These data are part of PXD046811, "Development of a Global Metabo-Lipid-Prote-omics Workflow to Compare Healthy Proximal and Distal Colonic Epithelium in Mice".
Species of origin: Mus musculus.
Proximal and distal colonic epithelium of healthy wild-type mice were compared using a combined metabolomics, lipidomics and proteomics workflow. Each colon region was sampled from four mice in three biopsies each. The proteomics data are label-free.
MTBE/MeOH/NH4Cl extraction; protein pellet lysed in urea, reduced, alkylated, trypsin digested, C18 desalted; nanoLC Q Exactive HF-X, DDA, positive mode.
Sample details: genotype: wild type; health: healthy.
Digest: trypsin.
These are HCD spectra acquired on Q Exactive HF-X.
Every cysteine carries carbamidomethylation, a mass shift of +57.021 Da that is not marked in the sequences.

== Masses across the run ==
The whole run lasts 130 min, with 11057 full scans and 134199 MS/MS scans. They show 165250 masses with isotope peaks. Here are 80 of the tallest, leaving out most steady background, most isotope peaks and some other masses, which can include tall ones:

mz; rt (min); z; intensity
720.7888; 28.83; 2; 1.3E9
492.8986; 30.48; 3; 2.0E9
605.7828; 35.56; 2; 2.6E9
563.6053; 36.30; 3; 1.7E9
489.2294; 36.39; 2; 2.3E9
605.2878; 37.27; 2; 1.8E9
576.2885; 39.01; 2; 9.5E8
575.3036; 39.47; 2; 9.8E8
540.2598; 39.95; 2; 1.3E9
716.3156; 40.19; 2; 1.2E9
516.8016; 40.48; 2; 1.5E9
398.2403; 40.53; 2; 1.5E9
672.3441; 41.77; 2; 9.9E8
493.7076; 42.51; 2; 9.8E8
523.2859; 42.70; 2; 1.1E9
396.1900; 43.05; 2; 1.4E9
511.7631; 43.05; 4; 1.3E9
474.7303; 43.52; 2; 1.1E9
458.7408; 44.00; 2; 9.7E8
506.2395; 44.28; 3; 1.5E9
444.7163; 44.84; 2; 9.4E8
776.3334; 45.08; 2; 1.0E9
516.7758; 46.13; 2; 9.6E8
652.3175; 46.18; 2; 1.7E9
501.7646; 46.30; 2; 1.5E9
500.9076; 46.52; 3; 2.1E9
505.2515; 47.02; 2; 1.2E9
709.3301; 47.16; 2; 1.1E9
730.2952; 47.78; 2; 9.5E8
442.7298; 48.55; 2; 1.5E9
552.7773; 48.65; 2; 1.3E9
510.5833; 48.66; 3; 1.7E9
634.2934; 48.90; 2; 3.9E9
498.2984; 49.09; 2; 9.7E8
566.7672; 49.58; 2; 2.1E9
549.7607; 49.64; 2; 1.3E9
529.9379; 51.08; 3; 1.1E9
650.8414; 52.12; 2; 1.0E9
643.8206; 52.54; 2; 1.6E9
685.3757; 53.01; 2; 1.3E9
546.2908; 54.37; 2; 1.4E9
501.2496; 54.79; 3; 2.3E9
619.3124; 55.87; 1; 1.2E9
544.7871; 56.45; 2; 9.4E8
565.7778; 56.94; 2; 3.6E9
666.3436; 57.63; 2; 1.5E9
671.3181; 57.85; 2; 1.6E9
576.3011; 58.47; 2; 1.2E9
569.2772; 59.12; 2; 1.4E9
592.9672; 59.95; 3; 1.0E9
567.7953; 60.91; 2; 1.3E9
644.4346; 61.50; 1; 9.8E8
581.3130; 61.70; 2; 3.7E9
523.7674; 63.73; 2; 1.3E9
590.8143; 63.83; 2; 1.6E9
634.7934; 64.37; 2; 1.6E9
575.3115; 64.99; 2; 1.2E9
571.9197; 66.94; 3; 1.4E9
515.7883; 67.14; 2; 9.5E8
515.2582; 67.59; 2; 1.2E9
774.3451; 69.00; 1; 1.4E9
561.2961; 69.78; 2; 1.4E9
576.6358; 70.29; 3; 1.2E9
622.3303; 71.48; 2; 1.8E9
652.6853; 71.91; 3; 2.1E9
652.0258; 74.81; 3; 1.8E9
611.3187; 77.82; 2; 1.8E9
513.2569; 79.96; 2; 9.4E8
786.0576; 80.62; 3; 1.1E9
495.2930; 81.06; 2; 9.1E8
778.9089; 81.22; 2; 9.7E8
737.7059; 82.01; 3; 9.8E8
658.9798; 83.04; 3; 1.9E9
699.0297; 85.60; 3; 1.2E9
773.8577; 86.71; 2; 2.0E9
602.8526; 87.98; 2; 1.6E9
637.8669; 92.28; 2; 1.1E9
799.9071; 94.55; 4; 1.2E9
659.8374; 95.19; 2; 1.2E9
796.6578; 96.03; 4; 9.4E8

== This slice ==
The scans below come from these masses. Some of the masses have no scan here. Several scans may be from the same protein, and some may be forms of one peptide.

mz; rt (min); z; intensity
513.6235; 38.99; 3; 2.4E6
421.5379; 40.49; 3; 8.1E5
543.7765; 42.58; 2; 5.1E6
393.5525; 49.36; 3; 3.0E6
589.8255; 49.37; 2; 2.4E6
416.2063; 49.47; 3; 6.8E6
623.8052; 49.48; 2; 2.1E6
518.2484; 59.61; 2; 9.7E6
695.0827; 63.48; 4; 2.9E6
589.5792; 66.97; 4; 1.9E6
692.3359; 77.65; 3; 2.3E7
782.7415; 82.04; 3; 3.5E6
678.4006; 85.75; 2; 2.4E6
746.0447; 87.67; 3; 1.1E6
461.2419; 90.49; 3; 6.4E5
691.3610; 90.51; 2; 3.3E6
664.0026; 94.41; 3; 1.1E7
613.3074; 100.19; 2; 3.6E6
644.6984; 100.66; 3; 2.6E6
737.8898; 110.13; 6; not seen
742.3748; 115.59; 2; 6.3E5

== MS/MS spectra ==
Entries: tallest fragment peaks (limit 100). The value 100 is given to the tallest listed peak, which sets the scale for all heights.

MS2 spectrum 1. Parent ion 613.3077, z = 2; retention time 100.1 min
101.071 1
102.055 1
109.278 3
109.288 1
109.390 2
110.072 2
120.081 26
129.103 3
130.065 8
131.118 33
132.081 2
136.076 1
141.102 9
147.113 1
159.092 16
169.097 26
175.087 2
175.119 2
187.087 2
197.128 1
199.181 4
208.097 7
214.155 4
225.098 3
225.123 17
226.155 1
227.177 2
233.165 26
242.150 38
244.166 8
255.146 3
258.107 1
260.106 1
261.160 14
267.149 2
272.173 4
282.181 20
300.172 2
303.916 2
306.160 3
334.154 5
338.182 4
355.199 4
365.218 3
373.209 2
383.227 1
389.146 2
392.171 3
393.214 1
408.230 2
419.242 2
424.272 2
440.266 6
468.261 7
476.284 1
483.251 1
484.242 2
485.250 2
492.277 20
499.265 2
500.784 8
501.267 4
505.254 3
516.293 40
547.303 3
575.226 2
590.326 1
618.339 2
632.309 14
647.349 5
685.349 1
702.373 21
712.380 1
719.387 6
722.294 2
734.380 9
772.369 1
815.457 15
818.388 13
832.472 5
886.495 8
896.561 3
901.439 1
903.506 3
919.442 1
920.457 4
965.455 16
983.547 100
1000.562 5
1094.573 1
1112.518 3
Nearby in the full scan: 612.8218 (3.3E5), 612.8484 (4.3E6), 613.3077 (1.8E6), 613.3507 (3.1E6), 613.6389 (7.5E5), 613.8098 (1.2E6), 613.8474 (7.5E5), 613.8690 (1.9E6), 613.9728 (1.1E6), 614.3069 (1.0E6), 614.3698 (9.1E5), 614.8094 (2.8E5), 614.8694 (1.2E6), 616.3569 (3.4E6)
Interpreted peaks: 147.11 [y1+] | 244.17 [y2+] | 373.21 [y3+] | 501.27 [y4+] | 632.31 [y5+] | 818.39 [y6+] | 965.46 [y7+] | 1112.52 [y8+] | 261.16 [b2+] | 408.23 [b3+] | 129.10 [y1-H2O+] | 226.16 [y2-H2O+] | 355.20 [y3-H2O+] | 484.24 [y4-NH3+] | 233.17 [a2+] | 575.23 [int WMQE] | 101.07 [immonium Q] | 102.06 [immonium E] | 120.08 [immonium F] | 159.09 [immonium W]
Best match: LFFWMQEPK [confident]
From: Proteasomal ubiquitin receptor ADRM1 (Adrm1, Q9JKV1)
Likely co-fragmented peptide: LQPALWPFPR/2 at m/z 612.85, with 175.12 [y1+] | 242.15 [b2+] | 272.17 [y2+] | 419.24 [y3+] | 516.29 [y4+] | 702.37 [y5+] | 815.46 [y6+] | 886.50 [y7+] | 983.55 [y8+]

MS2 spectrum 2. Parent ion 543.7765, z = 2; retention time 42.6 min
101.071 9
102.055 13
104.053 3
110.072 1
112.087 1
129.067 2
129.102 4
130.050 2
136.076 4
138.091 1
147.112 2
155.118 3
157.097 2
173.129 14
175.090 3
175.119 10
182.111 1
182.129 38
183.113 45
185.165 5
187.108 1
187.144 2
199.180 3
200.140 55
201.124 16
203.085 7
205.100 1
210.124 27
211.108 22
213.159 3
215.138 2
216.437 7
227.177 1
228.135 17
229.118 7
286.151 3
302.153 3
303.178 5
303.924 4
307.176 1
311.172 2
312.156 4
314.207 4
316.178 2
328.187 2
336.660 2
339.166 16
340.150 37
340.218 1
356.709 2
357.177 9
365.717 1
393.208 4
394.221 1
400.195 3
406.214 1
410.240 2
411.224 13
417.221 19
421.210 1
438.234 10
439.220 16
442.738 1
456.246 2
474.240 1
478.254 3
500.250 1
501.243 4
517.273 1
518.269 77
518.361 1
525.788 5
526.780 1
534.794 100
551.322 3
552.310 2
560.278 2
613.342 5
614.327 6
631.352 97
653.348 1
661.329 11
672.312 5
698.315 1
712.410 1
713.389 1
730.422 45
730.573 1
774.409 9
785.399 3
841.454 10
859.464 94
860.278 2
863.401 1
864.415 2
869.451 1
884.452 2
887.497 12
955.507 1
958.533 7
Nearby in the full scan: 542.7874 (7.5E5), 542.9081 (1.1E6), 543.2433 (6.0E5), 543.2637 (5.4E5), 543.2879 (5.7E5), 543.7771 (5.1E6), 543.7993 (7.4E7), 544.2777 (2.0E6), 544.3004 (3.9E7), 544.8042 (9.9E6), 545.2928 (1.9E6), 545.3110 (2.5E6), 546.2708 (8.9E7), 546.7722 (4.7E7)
Interpreted peaks: 147.11 [y1+] | 406.21 [y3+] | 672.31 [y5+] | 336.66 [y5++] | 785.40 [y6+] | 393.21 [y6++] | 884.45 [y7+] | 442.74 [y7++] | 955.51 [y8+] | 478.25 [y8++] | 203.09 [b2+] | 302.15 [b3+] | 129.10 [y1-H2O+] | 175.09 [a2+] | 101.07 [immonium Q] | 102.06 [immonium E] | 104.05 [immonium M] | 110.07 [immonium H]
Best match: MAVLHEQMK [probable]
From: Nuclear autoantigenic sperm protein (Nasp, Q99MD9)
Likely co-fragmented peptide: QVEVLTNQR/2 at m/z 543.80, with 175.12 [y1+] | 228.14 [b2+] | 303.18 [y2+] | 357.18 [b3+] | 417.22 [y3+] | 456.25 [b4+] | 518.27 [y4+] | 631.35 [y5+] | 730.42 [y6+] | 859.46 [y7+] | 958.53 [y8+]

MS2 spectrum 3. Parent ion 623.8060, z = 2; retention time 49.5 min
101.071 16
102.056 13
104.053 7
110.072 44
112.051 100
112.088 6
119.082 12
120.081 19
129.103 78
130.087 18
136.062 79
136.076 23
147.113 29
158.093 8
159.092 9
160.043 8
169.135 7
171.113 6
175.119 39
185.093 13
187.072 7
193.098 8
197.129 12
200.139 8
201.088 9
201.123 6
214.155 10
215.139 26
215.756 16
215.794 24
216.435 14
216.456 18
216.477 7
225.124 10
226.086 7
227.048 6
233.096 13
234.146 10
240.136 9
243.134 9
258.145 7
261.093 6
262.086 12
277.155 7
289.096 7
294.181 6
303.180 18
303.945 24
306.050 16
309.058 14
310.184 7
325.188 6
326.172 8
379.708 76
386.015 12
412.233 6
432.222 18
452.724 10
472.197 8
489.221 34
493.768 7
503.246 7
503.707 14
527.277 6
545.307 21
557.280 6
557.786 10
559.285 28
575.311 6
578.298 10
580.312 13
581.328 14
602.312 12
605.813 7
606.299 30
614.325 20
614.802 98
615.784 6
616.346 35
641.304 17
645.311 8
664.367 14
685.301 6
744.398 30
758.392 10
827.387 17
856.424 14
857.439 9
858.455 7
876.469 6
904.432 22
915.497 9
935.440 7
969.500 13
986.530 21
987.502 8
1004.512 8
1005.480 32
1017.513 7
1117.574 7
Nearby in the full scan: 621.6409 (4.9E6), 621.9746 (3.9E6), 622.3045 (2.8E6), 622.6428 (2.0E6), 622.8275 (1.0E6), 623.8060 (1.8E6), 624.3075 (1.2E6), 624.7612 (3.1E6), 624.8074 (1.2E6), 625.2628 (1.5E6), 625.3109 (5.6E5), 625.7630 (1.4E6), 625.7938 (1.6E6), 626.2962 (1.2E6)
Interpreted peaks: 175.12 [y1+] | 489.22 [y4+] | 602.31 [y5+] | 379.71 [y6++] | 986.53 [y8+] | 493.77 [y8++] | 1117.57 [y9+] | 559.29 [y9++] | 261.09 [b2+] | 645.31 [b5+] | 758.39 [b6+] | 158.09 [y1-NH3+] | 472.20 [y4-NH3+] | 856.42 [y7-NH3+] | 969.50 [y8-NH3+] | 102.06 [a1+] | 233.10 [a2+] | 614.80 [precursor-H2O++] | 527.28 [int RIPC] | 104.05 [immonium M] | 112.09 [immonium R-NH3]
Best match: EMIDRIPCGR [confident]
From: 2,4-dienoyl-CoA reductase [(3E)-enoyl-CoA-producing], mitochondrial (Decr1, Q9CQ62)

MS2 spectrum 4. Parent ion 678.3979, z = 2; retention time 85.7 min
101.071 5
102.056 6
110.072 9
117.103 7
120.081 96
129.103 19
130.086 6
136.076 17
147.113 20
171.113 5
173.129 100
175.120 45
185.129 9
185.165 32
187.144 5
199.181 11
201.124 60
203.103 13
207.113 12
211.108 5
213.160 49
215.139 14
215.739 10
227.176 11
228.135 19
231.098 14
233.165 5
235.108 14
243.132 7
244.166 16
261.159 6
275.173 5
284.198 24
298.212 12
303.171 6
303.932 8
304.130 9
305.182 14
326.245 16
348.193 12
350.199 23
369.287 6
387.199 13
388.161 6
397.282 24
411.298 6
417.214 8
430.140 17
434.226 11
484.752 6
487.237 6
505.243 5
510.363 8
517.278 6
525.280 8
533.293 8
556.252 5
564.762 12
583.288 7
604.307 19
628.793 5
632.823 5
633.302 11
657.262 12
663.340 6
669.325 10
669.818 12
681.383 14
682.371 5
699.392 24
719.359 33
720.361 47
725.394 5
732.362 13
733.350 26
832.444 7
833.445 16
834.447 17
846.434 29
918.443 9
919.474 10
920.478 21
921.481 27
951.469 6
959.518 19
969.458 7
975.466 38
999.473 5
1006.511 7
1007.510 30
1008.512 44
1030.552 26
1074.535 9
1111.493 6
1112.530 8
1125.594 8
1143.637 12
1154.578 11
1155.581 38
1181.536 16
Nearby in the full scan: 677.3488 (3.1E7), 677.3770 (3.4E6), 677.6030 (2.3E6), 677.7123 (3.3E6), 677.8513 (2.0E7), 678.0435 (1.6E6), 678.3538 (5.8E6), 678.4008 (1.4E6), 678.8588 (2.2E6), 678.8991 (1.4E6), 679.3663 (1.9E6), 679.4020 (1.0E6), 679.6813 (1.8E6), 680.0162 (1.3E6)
Interpreted peaks: 147.11 [y1+] | 275.17 [y2+] | 517.28 [y4+] | 604.31 [y5+] | 733.35 [y6+] | 846.43 [y7+] | 959.52 [y8+] | 1030.55 [y9+] | 1143.64 [y10+] | 213.16 [b2+] | 326.25 [b3+] | 397.28 [b4+] | 510.36 [b5+] | 129.10 [y1-H2O+] | 130.09 [y1-NH3+] | 185.17 [a2+] | 369.29 [a4+] | 101.07 [immonium Q] | 102.06 [immonium E]
Best match: VLIALLESNQQK [confident]
From: Serine--tRNA ligase, mitochondrial (Sars2, Q9JJL8)
Likely co-fragmented peptide: SLFSSIGEVESAK/2 at m/z 677.35, with 201.12 [b2+] | 305.18 [y3+] | 348.19 [b3+] | 434.23 [y4+] | 533.29 [y5+] | 719.36 [y7+] | 832.44 [y8+] | 919.47 [y9+] | 920.48 [b9+] | 1006.51 [y10+]

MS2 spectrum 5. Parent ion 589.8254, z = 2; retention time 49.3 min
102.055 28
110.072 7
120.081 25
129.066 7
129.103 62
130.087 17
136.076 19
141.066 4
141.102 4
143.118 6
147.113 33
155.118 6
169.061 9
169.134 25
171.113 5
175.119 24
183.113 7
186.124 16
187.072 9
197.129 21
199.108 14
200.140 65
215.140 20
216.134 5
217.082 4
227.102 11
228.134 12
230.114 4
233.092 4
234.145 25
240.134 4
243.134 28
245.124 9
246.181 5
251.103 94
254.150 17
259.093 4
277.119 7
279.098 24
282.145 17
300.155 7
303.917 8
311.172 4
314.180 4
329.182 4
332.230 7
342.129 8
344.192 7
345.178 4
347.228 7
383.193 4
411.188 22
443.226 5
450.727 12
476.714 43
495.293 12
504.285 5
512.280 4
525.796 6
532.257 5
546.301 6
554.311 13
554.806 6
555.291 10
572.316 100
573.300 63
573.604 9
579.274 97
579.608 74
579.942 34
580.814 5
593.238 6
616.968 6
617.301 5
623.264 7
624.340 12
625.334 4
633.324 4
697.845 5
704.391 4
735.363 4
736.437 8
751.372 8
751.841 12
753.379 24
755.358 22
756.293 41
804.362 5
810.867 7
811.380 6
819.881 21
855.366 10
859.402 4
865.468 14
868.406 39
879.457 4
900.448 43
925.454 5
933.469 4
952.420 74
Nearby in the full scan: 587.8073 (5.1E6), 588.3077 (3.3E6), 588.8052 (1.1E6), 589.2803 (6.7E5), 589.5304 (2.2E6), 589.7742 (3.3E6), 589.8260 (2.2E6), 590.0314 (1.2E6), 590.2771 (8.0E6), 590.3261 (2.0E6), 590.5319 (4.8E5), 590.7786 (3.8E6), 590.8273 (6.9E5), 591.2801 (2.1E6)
Interpreted peaks: 147.11 [y1+] | 246.18 [y2+] | 347.23 [y3+] | 865.47 [y7+] | 525.80 [y9++] | 554.31 [y10++] | 129.07 [b2+] | 314.18 [b4+] | 443.23 [b5+] | 933.47 [b9+] | 129.10 [y1-H2O+] | 130.09 [y1-NH3+] | 580.81 [precursor-H2O++] | 102.06 [immonium E] | 120.08 [immonium F]
Best match: AGGKEFLETVK [probable]
From: Core histone macro-H2A.2 (Macroh2a2, Q8CCK0)

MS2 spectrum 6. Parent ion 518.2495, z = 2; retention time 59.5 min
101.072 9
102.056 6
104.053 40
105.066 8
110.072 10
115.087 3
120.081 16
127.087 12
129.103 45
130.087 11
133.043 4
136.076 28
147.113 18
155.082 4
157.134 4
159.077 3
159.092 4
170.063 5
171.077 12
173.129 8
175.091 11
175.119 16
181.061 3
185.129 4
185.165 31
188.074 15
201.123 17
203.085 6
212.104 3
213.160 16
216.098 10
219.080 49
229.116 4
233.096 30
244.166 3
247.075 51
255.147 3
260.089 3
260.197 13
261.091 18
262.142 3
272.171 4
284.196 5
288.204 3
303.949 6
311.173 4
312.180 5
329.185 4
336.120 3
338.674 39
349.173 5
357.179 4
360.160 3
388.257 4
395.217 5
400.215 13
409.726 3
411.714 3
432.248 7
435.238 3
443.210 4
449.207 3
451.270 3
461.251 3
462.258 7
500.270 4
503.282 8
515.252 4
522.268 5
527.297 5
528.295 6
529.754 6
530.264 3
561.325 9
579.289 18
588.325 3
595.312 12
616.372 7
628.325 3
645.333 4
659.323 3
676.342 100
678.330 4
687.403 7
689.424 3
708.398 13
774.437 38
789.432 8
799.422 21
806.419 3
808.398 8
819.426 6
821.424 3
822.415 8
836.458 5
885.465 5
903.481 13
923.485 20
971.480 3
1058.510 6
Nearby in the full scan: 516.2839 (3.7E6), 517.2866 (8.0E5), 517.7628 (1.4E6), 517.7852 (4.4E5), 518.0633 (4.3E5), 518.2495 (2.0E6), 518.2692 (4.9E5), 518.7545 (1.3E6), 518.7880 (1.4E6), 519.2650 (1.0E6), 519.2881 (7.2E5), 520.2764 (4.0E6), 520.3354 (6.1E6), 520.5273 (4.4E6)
Interpreted peaks: 175.12 [y1+] | 272.17 [y2+] | 435.24 [y3+] | 522.27 [y4+] | 579.29 [y5+] | 676.34 [y6+] | 338.67 [y6++] | 789.43 [y7+] | 395.22 [y7++] | 247.08 [b2+] | 360.16 [b3+] | 255.15 [y2-NH3+] | 219.08 [a2+] | 104.05 [immonium M] | 136.08 [immonium Y]
Best match: DMLPGSYPR [confident]
From: NADH dehydrogenase [ubiquinone] 1 beta subcomplex subunit 8, mitochondrial (Ndufb8, Q9D6J5)
Likely co-fragmented peptide: MESALDQLK/2 at m/z 517.76, with 147.11 [y1+] | 260.20 [y2+] | 261.09 [b2+] | 388.26 [y3+] | 503.28 [y4+] | 616.37 [y5+] | 687.40 [y6+] | 774.44 [y7+] | 903.48 [y8+]

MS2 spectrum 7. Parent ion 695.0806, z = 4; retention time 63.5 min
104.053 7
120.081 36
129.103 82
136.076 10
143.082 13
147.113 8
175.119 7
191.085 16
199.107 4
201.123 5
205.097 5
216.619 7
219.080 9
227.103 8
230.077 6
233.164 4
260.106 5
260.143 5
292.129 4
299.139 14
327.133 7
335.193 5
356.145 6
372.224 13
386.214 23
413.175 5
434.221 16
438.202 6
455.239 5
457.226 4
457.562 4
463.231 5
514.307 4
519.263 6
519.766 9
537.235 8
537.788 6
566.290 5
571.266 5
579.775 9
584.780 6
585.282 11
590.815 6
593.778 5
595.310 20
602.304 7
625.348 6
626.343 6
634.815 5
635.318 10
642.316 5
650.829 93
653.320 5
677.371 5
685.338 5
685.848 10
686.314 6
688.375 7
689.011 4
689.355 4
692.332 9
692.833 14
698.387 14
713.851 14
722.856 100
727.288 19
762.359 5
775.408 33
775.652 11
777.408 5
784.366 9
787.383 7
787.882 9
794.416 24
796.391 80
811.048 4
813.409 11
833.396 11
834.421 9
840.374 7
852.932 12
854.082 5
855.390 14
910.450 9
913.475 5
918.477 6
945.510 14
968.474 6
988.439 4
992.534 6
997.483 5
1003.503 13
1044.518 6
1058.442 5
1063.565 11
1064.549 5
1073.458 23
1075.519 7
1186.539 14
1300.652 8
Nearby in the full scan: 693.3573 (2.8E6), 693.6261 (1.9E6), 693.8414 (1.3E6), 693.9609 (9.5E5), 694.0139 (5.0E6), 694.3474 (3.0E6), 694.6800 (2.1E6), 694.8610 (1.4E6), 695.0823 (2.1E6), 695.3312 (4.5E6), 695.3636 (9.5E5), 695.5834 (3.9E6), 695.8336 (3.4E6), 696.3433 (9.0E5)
Interpreted peaks: 175.12 [y1+] | 386.21 [y3+] | 514.31 [y4+] | 688.38 [y6+] | 775.41 [y7+] | 945.51 [y9+] | 602.30 [y11++] | 1300.65 [y12+] | 650.83 [y12++] | 434.22 [y12+++] | 463.23 [y13+++] | 722.86 [y14++] | 796.39 [y15++] | 852.93 [y16++] | 910.45 [y17++] | 997.48 [y19++] | 811.05 [y24+++] | 219.08 [b2+] | 784.37 [b8+] | 1073.46 [b11+] | 537.24 [b11++] | 1186.54 [b12+] | 593.78 [b12++] | 642.32 [y12-NH3++] | 685.34 [y13-H2O++] | 713.85 [y14-H2O++] | 787.38 [y15-H2O++] | 787.88 [y15-NH3++] | 191.09 [a2+] | 199.11 [int PE-CO] | 201.12 [int IS] | 205.10 [int FG] | 227.10 [int PE] | 260.14 [int MK] | 292.13 [int FGS] | 356.15 [int PEE] | 438.20 [int PPGGE] | 104.05 [immonium M] | 120.08 [immonium F]
Best match: SMKPPGGESSDLFGSPEEGISSSKPNR [confident]
From: Jupiter microtubule associated homolog 2 (Jpt2, Q6PGH2)

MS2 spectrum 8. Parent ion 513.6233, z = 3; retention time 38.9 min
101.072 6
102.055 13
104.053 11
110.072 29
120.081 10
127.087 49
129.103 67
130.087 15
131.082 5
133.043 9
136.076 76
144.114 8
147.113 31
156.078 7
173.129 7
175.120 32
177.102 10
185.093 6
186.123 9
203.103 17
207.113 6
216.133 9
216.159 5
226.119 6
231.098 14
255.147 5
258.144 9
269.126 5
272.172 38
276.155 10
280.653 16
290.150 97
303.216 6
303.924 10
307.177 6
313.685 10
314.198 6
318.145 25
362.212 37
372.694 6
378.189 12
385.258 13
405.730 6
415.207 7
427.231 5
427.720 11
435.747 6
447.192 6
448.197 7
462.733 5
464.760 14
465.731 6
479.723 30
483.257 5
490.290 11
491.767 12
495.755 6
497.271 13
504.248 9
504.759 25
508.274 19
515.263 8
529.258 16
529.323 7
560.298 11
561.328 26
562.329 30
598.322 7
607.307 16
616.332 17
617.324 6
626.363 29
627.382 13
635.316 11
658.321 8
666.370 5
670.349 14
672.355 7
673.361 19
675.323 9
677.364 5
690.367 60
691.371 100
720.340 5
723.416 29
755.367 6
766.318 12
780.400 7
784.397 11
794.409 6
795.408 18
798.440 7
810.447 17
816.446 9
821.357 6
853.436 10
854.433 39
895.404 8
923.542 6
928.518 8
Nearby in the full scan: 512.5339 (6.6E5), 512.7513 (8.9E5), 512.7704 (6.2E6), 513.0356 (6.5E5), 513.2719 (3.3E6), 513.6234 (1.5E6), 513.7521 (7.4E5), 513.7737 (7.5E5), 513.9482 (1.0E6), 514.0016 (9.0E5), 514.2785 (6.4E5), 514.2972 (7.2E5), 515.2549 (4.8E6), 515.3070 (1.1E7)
Interpreted peaks: 175.12 [y1+] | 303.22 [y2+] | 626.36 [y5+] | 313.69 [y5++] | 723.42 [y6+] | 362.21 [y6++] | 810.45 [y7+] | 405.73 [y7++] | 923.54 [y8+] | 677.36 [y12++] | 186.12 [b2+] | 616.33 [b6+] | 816.45 [b8+] | 255.15 [b3-H2O+] | 598.32 [b6-H2O+] | 798.44 [b8-H2O+] | 497.27 [b10-NH3++] | 102.06 [immonium E]
Best match: GKSETILSPPPEKR [confident]
From: Core histone macro-H2A.2 (Macroh2a2, Q8CCK0)

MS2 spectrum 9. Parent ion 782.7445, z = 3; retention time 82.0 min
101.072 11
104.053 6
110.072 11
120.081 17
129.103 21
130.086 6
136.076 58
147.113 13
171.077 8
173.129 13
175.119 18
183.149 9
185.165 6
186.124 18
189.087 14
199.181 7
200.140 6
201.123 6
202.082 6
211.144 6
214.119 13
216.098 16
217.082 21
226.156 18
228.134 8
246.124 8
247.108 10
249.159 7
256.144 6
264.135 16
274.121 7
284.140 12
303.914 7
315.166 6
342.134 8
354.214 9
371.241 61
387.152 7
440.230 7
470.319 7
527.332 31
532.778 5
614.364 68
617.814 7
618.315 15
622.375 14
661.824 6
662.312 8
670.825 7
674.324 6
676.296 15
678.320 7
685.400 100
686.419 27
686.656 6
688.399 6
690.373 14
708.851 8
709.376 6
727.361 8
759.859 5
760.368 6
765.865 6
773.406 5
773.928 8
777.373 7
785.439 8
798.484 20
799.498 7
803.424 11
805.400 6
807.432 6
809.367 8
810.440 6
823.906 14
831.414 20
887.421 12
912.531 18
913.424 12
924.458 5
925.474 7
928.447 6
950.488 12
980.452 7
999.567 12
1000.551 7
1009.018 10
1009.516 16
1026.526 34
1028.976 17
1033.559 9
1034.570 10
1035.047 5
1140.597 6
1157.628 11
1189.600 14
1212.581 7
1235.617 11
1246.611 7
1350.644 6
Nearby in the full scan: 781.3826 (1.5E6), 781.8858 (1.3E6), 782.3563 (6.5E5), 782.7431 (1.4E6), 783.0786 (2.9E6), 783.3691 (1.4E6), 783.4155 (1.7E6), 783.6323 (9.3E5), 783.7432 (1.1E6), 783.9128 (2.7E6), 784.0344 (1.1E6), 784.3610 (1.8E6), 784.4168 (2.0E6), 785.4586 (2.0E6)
Interpreted peaks: 175.12 [y1+] | 371.24 [y3+] | 186.12 [y3++] | 527.33 [y5+] | 614.36 [y6+] | 685.40 [y7+] | 798.48 [y8+] | 912.53 [y9+] | 999.57 [y10+] | 1157.63 [y12+] | 810.44 [y15++] | 217.08 [b2+] | 727.36 [b7+] | 1026.53 [b9+] | 1189.60 [b10+] | 1246.61 [b11+] | 831.41 [b15++] | 354.21 [y3-NH3+] | 1140.60 [y12-NH3+] | 387.15 [b4-H2O+] | 708.85 [b13-H2O++] | 765.87 [b14-H2O++] | 189.09 [a2+] | 200.14 [int NL-CO] | 202.08 [int SN] | 216.10 [int ASG] | 226.16 [int PK] | 228.13 [int NL] | 256.14 [int PW-CO] | 284.14 [int PW] | 315.17 [int SNL] | 622.38 [int PKPWI] | 785.44 [int PKPWIY] | 136.08 [immonium Y]
Best match: SETSPKPWIYGTSNLASGVPVR [confident]
From: Immunoglobulin kappa variable 4-53 (Igkv4-53, A0A0G2JFC6)

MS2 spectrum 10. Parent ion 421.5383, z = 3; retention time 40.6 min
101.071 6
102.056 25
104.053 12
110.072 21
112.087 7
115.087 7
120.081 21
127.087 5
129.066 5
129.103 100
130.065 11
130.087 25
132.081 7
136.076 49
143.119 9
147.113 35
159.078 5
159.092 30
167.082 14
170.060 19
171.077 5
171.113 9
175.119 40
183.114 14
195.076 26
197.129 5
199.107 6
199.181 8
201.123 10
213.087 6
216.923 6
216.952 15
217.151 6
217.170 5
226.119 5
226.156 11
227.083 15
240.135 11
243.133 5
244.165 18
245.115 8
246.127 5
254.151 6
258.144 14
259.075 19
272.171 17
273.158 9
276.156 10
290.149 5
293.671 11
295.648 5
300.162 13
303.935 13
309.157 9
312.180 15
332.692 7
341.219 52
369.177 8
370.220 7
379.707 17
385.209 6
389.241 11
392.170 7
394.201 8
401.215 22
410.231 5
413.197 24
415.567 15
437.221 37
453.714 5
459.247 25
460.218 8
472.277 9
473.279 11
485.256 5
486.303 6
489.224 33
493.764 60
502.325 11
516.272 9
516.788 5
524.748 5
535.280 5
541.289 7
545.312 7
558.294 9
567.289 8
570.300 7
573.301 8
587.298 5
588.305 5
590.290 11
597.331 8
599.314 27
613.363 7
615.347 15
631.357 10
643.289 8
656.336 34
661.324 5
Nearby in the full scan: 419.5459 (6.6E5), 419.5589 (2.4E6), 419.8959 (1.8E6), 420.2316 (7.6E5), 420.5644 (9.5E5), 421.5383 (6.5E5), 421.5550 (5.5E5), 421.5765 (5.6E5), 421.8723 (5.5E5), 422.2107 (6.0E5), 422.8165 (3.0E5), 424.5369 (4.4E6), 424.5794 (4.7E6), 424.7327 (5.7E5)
Against scan 3, the neutral mass is about 16.00 Da heavier. Shared peaks include that scan's y1+, y4+, y6++ and y8++.
Interpreted peaks: 175.12 [y1+] | 392.17 [y3+] | 489.22 [y4+] | 245.12 [y4++] | 379.71 [y6++] | 437.22 [y7++] | 493.76 [y8++] | 485.26 [y8-NH3++] | 213.09 [b2-CH4SO+] | 259.08 [b2-H2O+] | 643.29 [b5-H2O+] | 102.06 [a1+] | 104.05 [immonium M] | 112.09 [immonium R-NH3]
Best match: EM(ox)IDRIPCGR [confident]
From: 2,4-dienoyl-CoA reductase [(3E)-enoyl-CoA-producing], mitochondrial (Decr1, Q9CQ62)

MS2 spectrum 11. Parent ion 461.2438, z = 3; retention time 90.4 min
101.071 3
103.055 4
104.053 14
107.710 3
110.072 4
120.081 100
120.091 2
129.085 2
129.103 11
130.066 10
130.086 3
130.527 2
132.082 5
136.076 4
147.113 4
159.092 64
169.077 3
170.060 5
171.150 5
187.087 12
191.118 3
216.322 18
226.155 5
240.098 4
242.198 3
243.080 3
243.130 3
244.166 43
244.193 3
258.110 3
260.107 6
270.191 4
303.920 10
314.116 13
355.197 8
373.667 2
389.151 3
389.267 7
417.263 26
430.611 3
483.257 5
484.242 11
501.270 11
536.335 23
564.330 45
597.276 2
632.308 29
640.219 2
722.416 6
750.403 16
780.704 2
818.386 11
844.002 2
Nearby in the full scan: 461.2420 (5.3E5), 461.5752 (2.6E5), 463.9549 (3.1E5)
Relative to scan 1, this peptide measures about 156.11 Da heavier. Recurring here: that scan's y1+, y2+, y4+, y5+ and y6+. Shifted by that mass: scan 1's b2+ to 417.26 (b3+ here), b3+ to 564.33 (b4+ here).
Interpreted peaks: 147.11 [y1+] | 244.17 [y2+] | 501.27 [y4+] | 632.31 [y5+] | 818.39 [y6+] | 270.19 [b2+] | 417.26 [b3+] | 564.33 [b4+] | 750.40 [b5+] | 129.10 [y1-H2O+] | 130.09 [y1-NH3+] | 226.16 [y2-H2O+] | 355.20 [y3-H2O+] | 483.26 [y4-H2O+] | 484.24 [y4-NH3+] | 242.20 [a2+] | 389.27 [a3+] | 536.34 [a4+] | 722.42 [a5+] | 240.10 [int QE-H2O] | 258.11 [int QE] | 260.11 [int MQ] | 389.15 [int MQE] | 101.07 [immonium Q] | 104.05 [immonium M] | 120.08 [immonium F] | 159.09 [immonium W]
Best match: RLFFWMQEPK [confident]
From: Proteasomal ubiquitin receptor ADRM1 (Adrm1, Q9JKV1)

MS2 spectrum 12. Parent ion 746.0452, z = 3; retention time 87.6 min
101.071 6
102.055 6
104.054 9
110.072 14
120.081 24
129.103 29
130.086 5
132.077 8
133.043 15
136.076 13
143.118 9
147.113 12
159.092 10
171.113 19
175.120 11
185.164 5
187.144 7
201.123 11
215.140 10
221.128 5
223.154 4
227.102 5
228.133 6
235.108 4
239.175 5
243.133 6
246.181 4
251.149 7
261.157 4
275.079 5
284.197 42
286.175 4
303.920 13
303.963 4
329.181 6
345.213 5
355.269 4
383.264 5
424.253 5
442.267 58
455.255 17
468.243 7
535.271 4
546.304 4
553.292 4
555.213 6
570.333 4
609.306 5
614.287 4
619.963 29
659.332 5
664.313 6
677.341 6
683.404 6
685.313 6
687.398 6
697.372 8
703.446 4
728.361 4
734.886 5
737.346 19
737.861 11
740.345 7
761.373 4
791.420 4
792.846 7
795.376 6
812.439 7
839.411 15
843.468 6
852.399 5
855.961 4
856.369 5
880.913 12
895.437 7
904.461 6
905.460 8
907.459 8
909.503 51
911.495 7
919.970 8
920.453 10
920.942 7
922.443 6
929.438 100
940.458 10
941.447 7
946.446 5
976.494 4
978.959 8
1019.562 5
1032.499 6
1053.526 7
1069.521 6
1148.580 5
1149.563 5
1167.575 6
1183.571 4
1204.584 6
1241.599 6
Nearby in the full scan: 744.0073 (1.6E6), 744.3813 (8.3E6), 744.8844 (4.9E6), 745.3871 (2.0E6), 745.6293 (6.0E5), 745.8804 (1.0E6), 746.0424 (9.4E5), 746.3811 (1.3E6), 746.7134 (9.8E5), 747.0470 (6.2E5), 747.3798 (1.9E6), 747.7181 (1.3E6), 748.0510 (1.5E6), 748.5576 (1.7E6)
Interpreted peaks: 147.11 [y1+] | 345.21 [y3+] | 442.27 [y4+] | 570.33 [y5+] | 683.40 [y6+] | 812.44 [y7+] | 909.50 [y8+] | 455.26 [y8++] | 1069.52 [y9+] | 535.27 [y9++] | 1183.57 [y10+] | 609.31 [b5+] | 740.35 [b6+] | 839.41 [b7+] | 940.46 [b8+] | 1167.58 [b10+] | 664.31 [b11++] | 946.45 [b16++] | 129.10 [y1-H2O+] | 130.09 [y1-NH3+] | 424.25 [y4-H2O+] | 553.29 [y5-NH3+] | 922.44 [b8-H2O+] | 1149.56 [b10-H2O+] | 329.18 [int TLN] | 468.24 [int PELQ] | 101.07 [immonium Q] | 102.06 [immonium E] | 104.05 [immonium M] | 120.08 [immonium F] | 133.04 [immonium C(cam)]
Best match: KFTTMMVTLNCPELQPPTK [confident]
From: Gremlin-1 (Grem1, O70326)

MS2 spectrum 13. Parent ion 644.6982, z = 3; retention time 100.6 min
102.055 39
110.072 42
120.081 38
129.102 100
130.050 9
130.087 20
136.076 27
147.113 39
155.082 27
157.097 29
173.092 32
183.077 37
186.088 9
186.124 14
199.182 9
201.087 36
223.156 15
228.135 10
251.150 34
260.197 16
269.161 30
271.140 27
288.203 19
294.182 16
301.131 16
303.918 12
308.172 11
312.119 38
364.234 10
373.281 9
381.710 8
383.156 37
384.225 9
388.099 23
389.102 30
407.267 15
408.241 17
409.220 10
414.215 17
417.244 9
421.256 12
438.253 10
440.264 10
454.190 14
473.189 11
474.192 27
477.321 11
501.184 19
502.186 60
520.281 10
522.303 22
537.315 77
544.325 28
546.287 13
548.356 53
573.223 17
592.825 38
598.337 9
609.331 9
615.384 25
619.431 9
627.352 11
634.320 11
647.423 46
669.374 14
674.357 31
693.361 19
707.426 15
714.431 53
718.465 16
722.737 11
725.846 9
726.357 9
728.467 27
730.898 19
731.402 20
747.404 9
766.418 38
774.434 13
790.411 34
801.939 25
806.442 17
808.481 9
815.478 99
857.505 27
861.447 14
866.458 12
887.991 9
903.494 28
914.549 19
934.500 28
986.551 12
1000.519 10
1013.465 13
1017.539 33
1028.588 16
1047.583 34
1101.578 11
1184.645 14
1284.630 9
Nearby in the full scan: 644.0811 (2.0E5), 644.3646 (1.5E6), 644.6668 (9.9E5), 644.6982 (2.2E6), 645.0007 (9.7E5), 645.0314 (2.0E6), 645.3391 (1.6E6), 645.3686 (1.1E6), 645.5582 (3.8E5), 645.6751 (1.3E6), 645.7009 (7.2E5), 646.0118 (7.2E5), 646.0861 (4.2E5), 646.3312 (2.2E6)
Interpreted peaks: 147.11 [y1+] | 260.20 [y2+] | 373.28 [y3+] | 615.38 [y5+] | 728.47 [y6+] | 857.51 [y7+] | 251.15 [b2+] | 364.23 [b3+] | 477.32 [b4+] | 548.36 [b5+] | 647.42 [b6+] | 718.47 [b7+] | 129.10 [y1-H2O+] | 130.09 [y1-NH3+] | 815.48 [b8-NH3+] | 408.24 [b8-NH3++] | 223.16 [a2+] | 619.43 [a6+] | 102.06 [immonium E] | 110.07 [immonium H]
Best match: HILLAVANDQELNQLLK [probable]
From: a variant or close relative of Core histone macro-H2A.2 (Macroh2a2, Q8CCK0)
Likely co-fragmented peptide: GVNLKDYLNVTAVHLFK/3 at m/z 644.36, with 157.10 [b2+] | 271.14 [b3+] | 294.18 [y2+] | 384.23 [b4+] | 407.27 [y3+] | 544.33 [y4+] | 714.43 [y6+] | 790.41 [b7+] | 903.49 [b8+] | 914.55 [y8+] | 1017.54 [b9+] | 1028.59 [y9+]

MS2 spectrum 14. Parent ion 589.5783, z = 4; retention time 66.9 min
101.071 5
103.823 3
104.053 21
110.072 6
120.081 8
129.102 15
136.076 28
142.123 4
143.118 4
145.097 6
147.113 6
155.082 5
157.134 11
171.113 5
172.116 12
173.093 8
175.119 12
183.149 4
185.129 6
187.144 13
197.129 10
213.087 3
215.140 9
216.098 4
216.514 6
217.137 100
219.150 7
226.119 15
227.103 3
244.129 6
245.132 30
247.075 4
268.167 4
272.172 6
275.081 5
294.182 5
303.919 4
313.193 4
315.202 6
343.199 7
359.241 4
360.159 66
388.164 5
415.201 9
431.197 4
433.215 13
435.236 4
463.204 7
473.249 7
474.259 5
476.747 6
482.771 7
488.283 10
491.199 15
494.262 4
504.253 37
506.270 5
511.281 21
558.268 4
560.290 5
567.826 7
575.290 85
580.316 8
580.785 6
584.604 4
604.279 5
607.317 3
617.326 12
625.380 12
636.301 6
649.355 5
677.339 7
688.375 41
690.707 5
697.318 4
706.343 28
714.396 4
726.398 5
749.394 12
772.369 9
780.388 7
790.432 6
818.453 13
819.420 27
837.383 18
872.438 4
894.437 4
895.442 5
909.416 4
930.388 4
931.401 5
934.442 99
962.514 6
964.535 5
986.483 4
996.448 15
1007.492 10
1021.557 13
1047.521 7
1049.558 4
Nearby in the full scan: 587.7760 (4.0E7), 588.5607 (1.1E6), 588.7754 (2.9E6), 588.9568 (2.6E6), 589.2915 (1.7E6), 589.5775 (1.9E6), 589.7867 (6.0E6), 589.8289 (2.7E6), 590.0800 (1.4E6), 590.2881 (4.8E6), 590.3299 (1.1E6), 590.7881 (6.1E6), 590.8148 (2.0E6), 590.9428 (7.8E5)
Interpreted peaks: 175.12 [y1+] | 272.17 [y2+] | 625.38 [y5+] | 313.19 [y5++] | 964.54 [y8+] | 482.77 [y8++] | 1021.56 [y9+] | 511.28 [y9++] | 567.83 [y10++] | 649.36 [y11++] | 818.45 [y14++] | 714.40 [y19+++] | 215.14 [b2+] | 474.26 [y8-NH3++] | 197.13 [b2-H2O+] | 268.17 [b3-H2O+] | 187.14 [a2+] | 101.07 [immonium Q] | 110.07 [immonium H] | 136.08 [immonium Y]
Best match: ITAPTHVPLQYIGPNQPQKPR [confident]
From: Serine--tRNA ligase, mitochondrial (Sars2, Q9JJL8)
Likely co-fragmented peptide: MIDMLAANSGR/2 at m/z 589.79, with 245.13 [b2+] | 360.16 [b3+] | 433.22 [y4+] | 491.20 [b4+] | 504.25 [y5+] | 575.29 [y6+] | 688.38 [y7+] | 819.42 [y8+] | 934.44 [y9+] | 1047.52 [y10+]

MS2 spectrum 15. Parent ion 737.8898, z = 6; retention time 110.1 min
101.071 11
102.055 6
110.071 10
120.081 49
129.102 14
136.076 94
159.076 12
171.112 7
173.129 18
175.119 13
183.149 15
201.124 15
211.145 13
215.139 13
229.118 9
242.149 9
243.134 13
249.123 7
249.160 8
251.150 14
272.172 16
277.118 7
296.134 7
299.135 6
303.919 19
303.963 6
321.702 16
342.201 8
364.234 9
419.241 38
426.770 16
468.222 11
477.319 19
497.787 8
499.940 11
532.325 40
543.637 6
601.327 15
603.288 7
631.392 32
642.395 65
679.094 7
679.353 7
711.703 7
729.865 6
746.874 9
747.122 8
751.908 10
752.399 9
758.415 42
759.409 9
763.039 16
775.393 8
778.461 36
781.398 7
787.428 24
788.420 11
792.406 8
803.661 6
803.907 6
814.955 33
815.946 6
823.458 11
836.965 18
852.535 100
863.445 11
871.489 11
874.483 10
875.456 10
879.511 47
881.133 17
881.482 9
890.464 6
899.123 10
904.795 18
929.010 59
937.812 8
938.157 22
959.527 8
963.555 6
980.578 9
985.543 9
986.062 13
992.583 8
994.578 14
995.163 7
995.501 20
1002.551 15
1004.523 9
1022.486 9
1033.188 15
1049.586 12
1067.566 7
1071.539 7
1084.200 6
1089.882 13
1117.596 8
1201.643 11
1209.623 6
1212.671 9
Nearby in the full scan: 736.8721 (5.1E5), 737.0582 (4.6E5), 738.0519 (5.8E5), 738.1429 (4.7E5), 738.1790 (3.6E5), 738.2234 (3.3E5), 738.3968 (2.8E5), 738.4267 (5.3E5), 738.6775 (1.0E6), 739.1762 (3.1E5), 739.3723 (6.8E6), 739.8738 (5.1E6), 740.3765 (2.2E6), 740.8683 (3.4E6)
Interpreted peaks: 175.12 [y1+] | 272.17 [y2+] | 419.24 [y3+] | 532.33 [y4+] | 631.39 [y5+] | 778.46 [y6+] | 879.51 [y7+] | 992.58 [y8+] | 1212.67 [y10+] | 159.08 [b2+] | 296.13 [b3+] | 468.22 [b5+] | 792.41 [b8+] | 781.40 [b14++] | 881.13 [b24+++] | 904.80 [b25+++] | 937.81 [b26+++] | 995.16 [b28+++] | 1033.19 [b29+++] | 1089.88 [b31+++] | 242.15 [int AAV] | 101.07 [immonium Q] | 102.06 [immonium E] | 110.07 [immonium H] | 120.08 [immonium F] | 136.08 [immonium Y] | 995.50 [b28+++ isotope]
Best match: ASHTAPQVLFSHREPPLELKDTDAAVGDNIGYITFVLFPR [confident]
From: Actin-related protein 2/3 complex subunit 2 (Arpc2, Q9CVB6)

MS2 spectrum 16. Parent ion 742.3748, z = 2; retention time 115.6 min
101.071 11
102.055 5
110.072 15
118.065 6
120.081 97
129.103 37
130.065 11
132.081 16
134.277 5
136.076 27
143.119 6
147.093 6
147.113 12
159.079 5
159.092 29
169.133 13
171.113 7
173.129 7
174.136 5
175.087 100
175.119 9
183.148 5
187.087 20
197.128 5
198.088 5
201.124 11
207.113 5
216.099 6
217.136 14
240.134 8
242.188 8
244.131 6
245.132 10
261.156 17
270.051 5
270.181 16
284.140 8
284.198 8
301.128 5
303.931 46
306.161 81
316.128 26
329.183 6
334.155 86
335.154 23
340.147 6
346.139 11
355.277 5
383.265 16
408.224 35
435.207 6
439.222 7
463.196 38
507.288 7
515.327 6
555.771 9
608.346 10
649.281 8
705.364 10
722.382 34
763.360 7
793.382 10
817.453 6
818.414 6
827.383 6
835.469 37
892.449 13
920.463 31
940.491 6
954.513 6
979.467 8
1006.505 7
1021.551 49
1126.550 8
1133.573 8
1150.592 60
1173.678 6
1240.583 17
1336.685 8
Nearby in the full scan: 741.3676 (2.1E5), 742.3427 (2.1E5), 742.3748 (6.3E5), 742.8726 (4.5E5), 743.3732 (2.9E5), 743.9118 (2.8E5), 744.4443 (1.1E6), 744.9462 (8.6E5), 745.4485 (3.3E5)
Interpreted peaks: 147.11 [y1+] | 261.16 [y2+] | 408.22 [y3+] | 507.29 [y4+] | 608.35 [y5+] | 722.38 [y6+] | 835.47 [y7+] | 1021.55 [y8+] | 1150.59 [y9+] | 1336.69 [y10+] | 334.16 [b2+] | 463.20 [b3+] | 649.28 [b4+] | 129.10 [y1-H2O+] | 244.13 [y2-NH3+] | 705.36 [y6-NH3+] | 817.45 [y7-H2O+] | 1133.57 [y9-NH3+] | 306.16 [a2+] | 435.21 [a3+] | 173.13 [int TV-CO] | 198.09 [int NT-H2O] | 201.12 [int TV] | 216.10 [int NT] | 316.13 [int WE] | 329.18 [int LNT] | 102.06 [immonium E] | 120.08 [immonium F] | 159.09 [immonium W]
Best match: FWEWLNTVFNK [confident]
From: ATP synthase subunit s, mitochondrial (Dmac2l, Q9CRA7)

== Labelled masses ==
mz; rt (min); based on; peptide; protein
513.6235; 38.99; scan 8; GKSETILSPPPEKR; Macroh2a2
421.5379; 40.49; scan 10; EM(ox)IDRIPCGR; Decr1
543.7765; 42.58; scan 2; MAVLHEQMK; Nasp
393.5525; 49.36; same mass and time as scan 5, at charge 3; AGGKEFLETVK; Macroh2a2
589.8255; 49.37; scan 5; AGGKEFLETVK; Macroh2a2
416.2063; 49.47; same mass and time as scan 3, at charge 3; EMIDRIPCGR; Decr1
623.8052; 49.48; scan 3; EMIDRIPCGR; Decr1
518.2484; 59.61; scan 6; DMLPGSYPR; Ndufb8
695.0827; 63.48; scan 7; SMKPPGGESSDLFGSPEEGISSSKPNR; Jpt2
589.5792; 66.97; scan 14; ITAPTHVPLQYIGPNQPQKPR; Sars2
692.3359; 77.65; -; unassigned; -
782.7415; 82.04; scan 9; SETSPKPWIYGTSNLASGVPVR; Igkv4-53
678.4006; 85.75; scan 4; VLIALLESNQQK; Sars2
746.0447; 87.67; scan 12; KFTTMMVTLNCPELQPPTK; Grem1
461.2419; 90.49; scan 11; RLFFWMQEPK; Adrm1
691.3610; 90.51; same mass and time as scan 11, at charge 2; RLFFWMQEPK; Adrm1
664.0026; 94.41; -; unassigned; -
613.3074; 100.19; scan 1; LFFWMQEPK; Adrm1
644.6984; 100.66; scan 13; HILLAVANDQELNQLLK; a variant or close relative of Macroh2a2
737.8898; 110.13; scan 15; ASHTAPQVLFSHREPPLELKDTDAAVGDNIGYITFVLFPR; Arpc2
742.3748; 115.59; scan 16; FWEWLNTVFNK; Dmac2l

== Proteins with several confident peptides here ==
- Scans 1 and 11: 2 peptides of Proteasomal ubiquitin receptor ADRM1 (Adrm1, Q9JKV1). These scans cover residues 104-113 of its 407 residues.
- Scans 4 and 14: 2 peptides of Serine--tRNA ligase, mitochondrial (Sars2, Q9JJL8). These scans cover residues 460-471 and 490-510 of its 518 residues.
- Scans 5, 8 and 13: 3 peptides of Core histone macro-H2A.2 (Macroh2a2, Q8CCK0) or of its close relatives.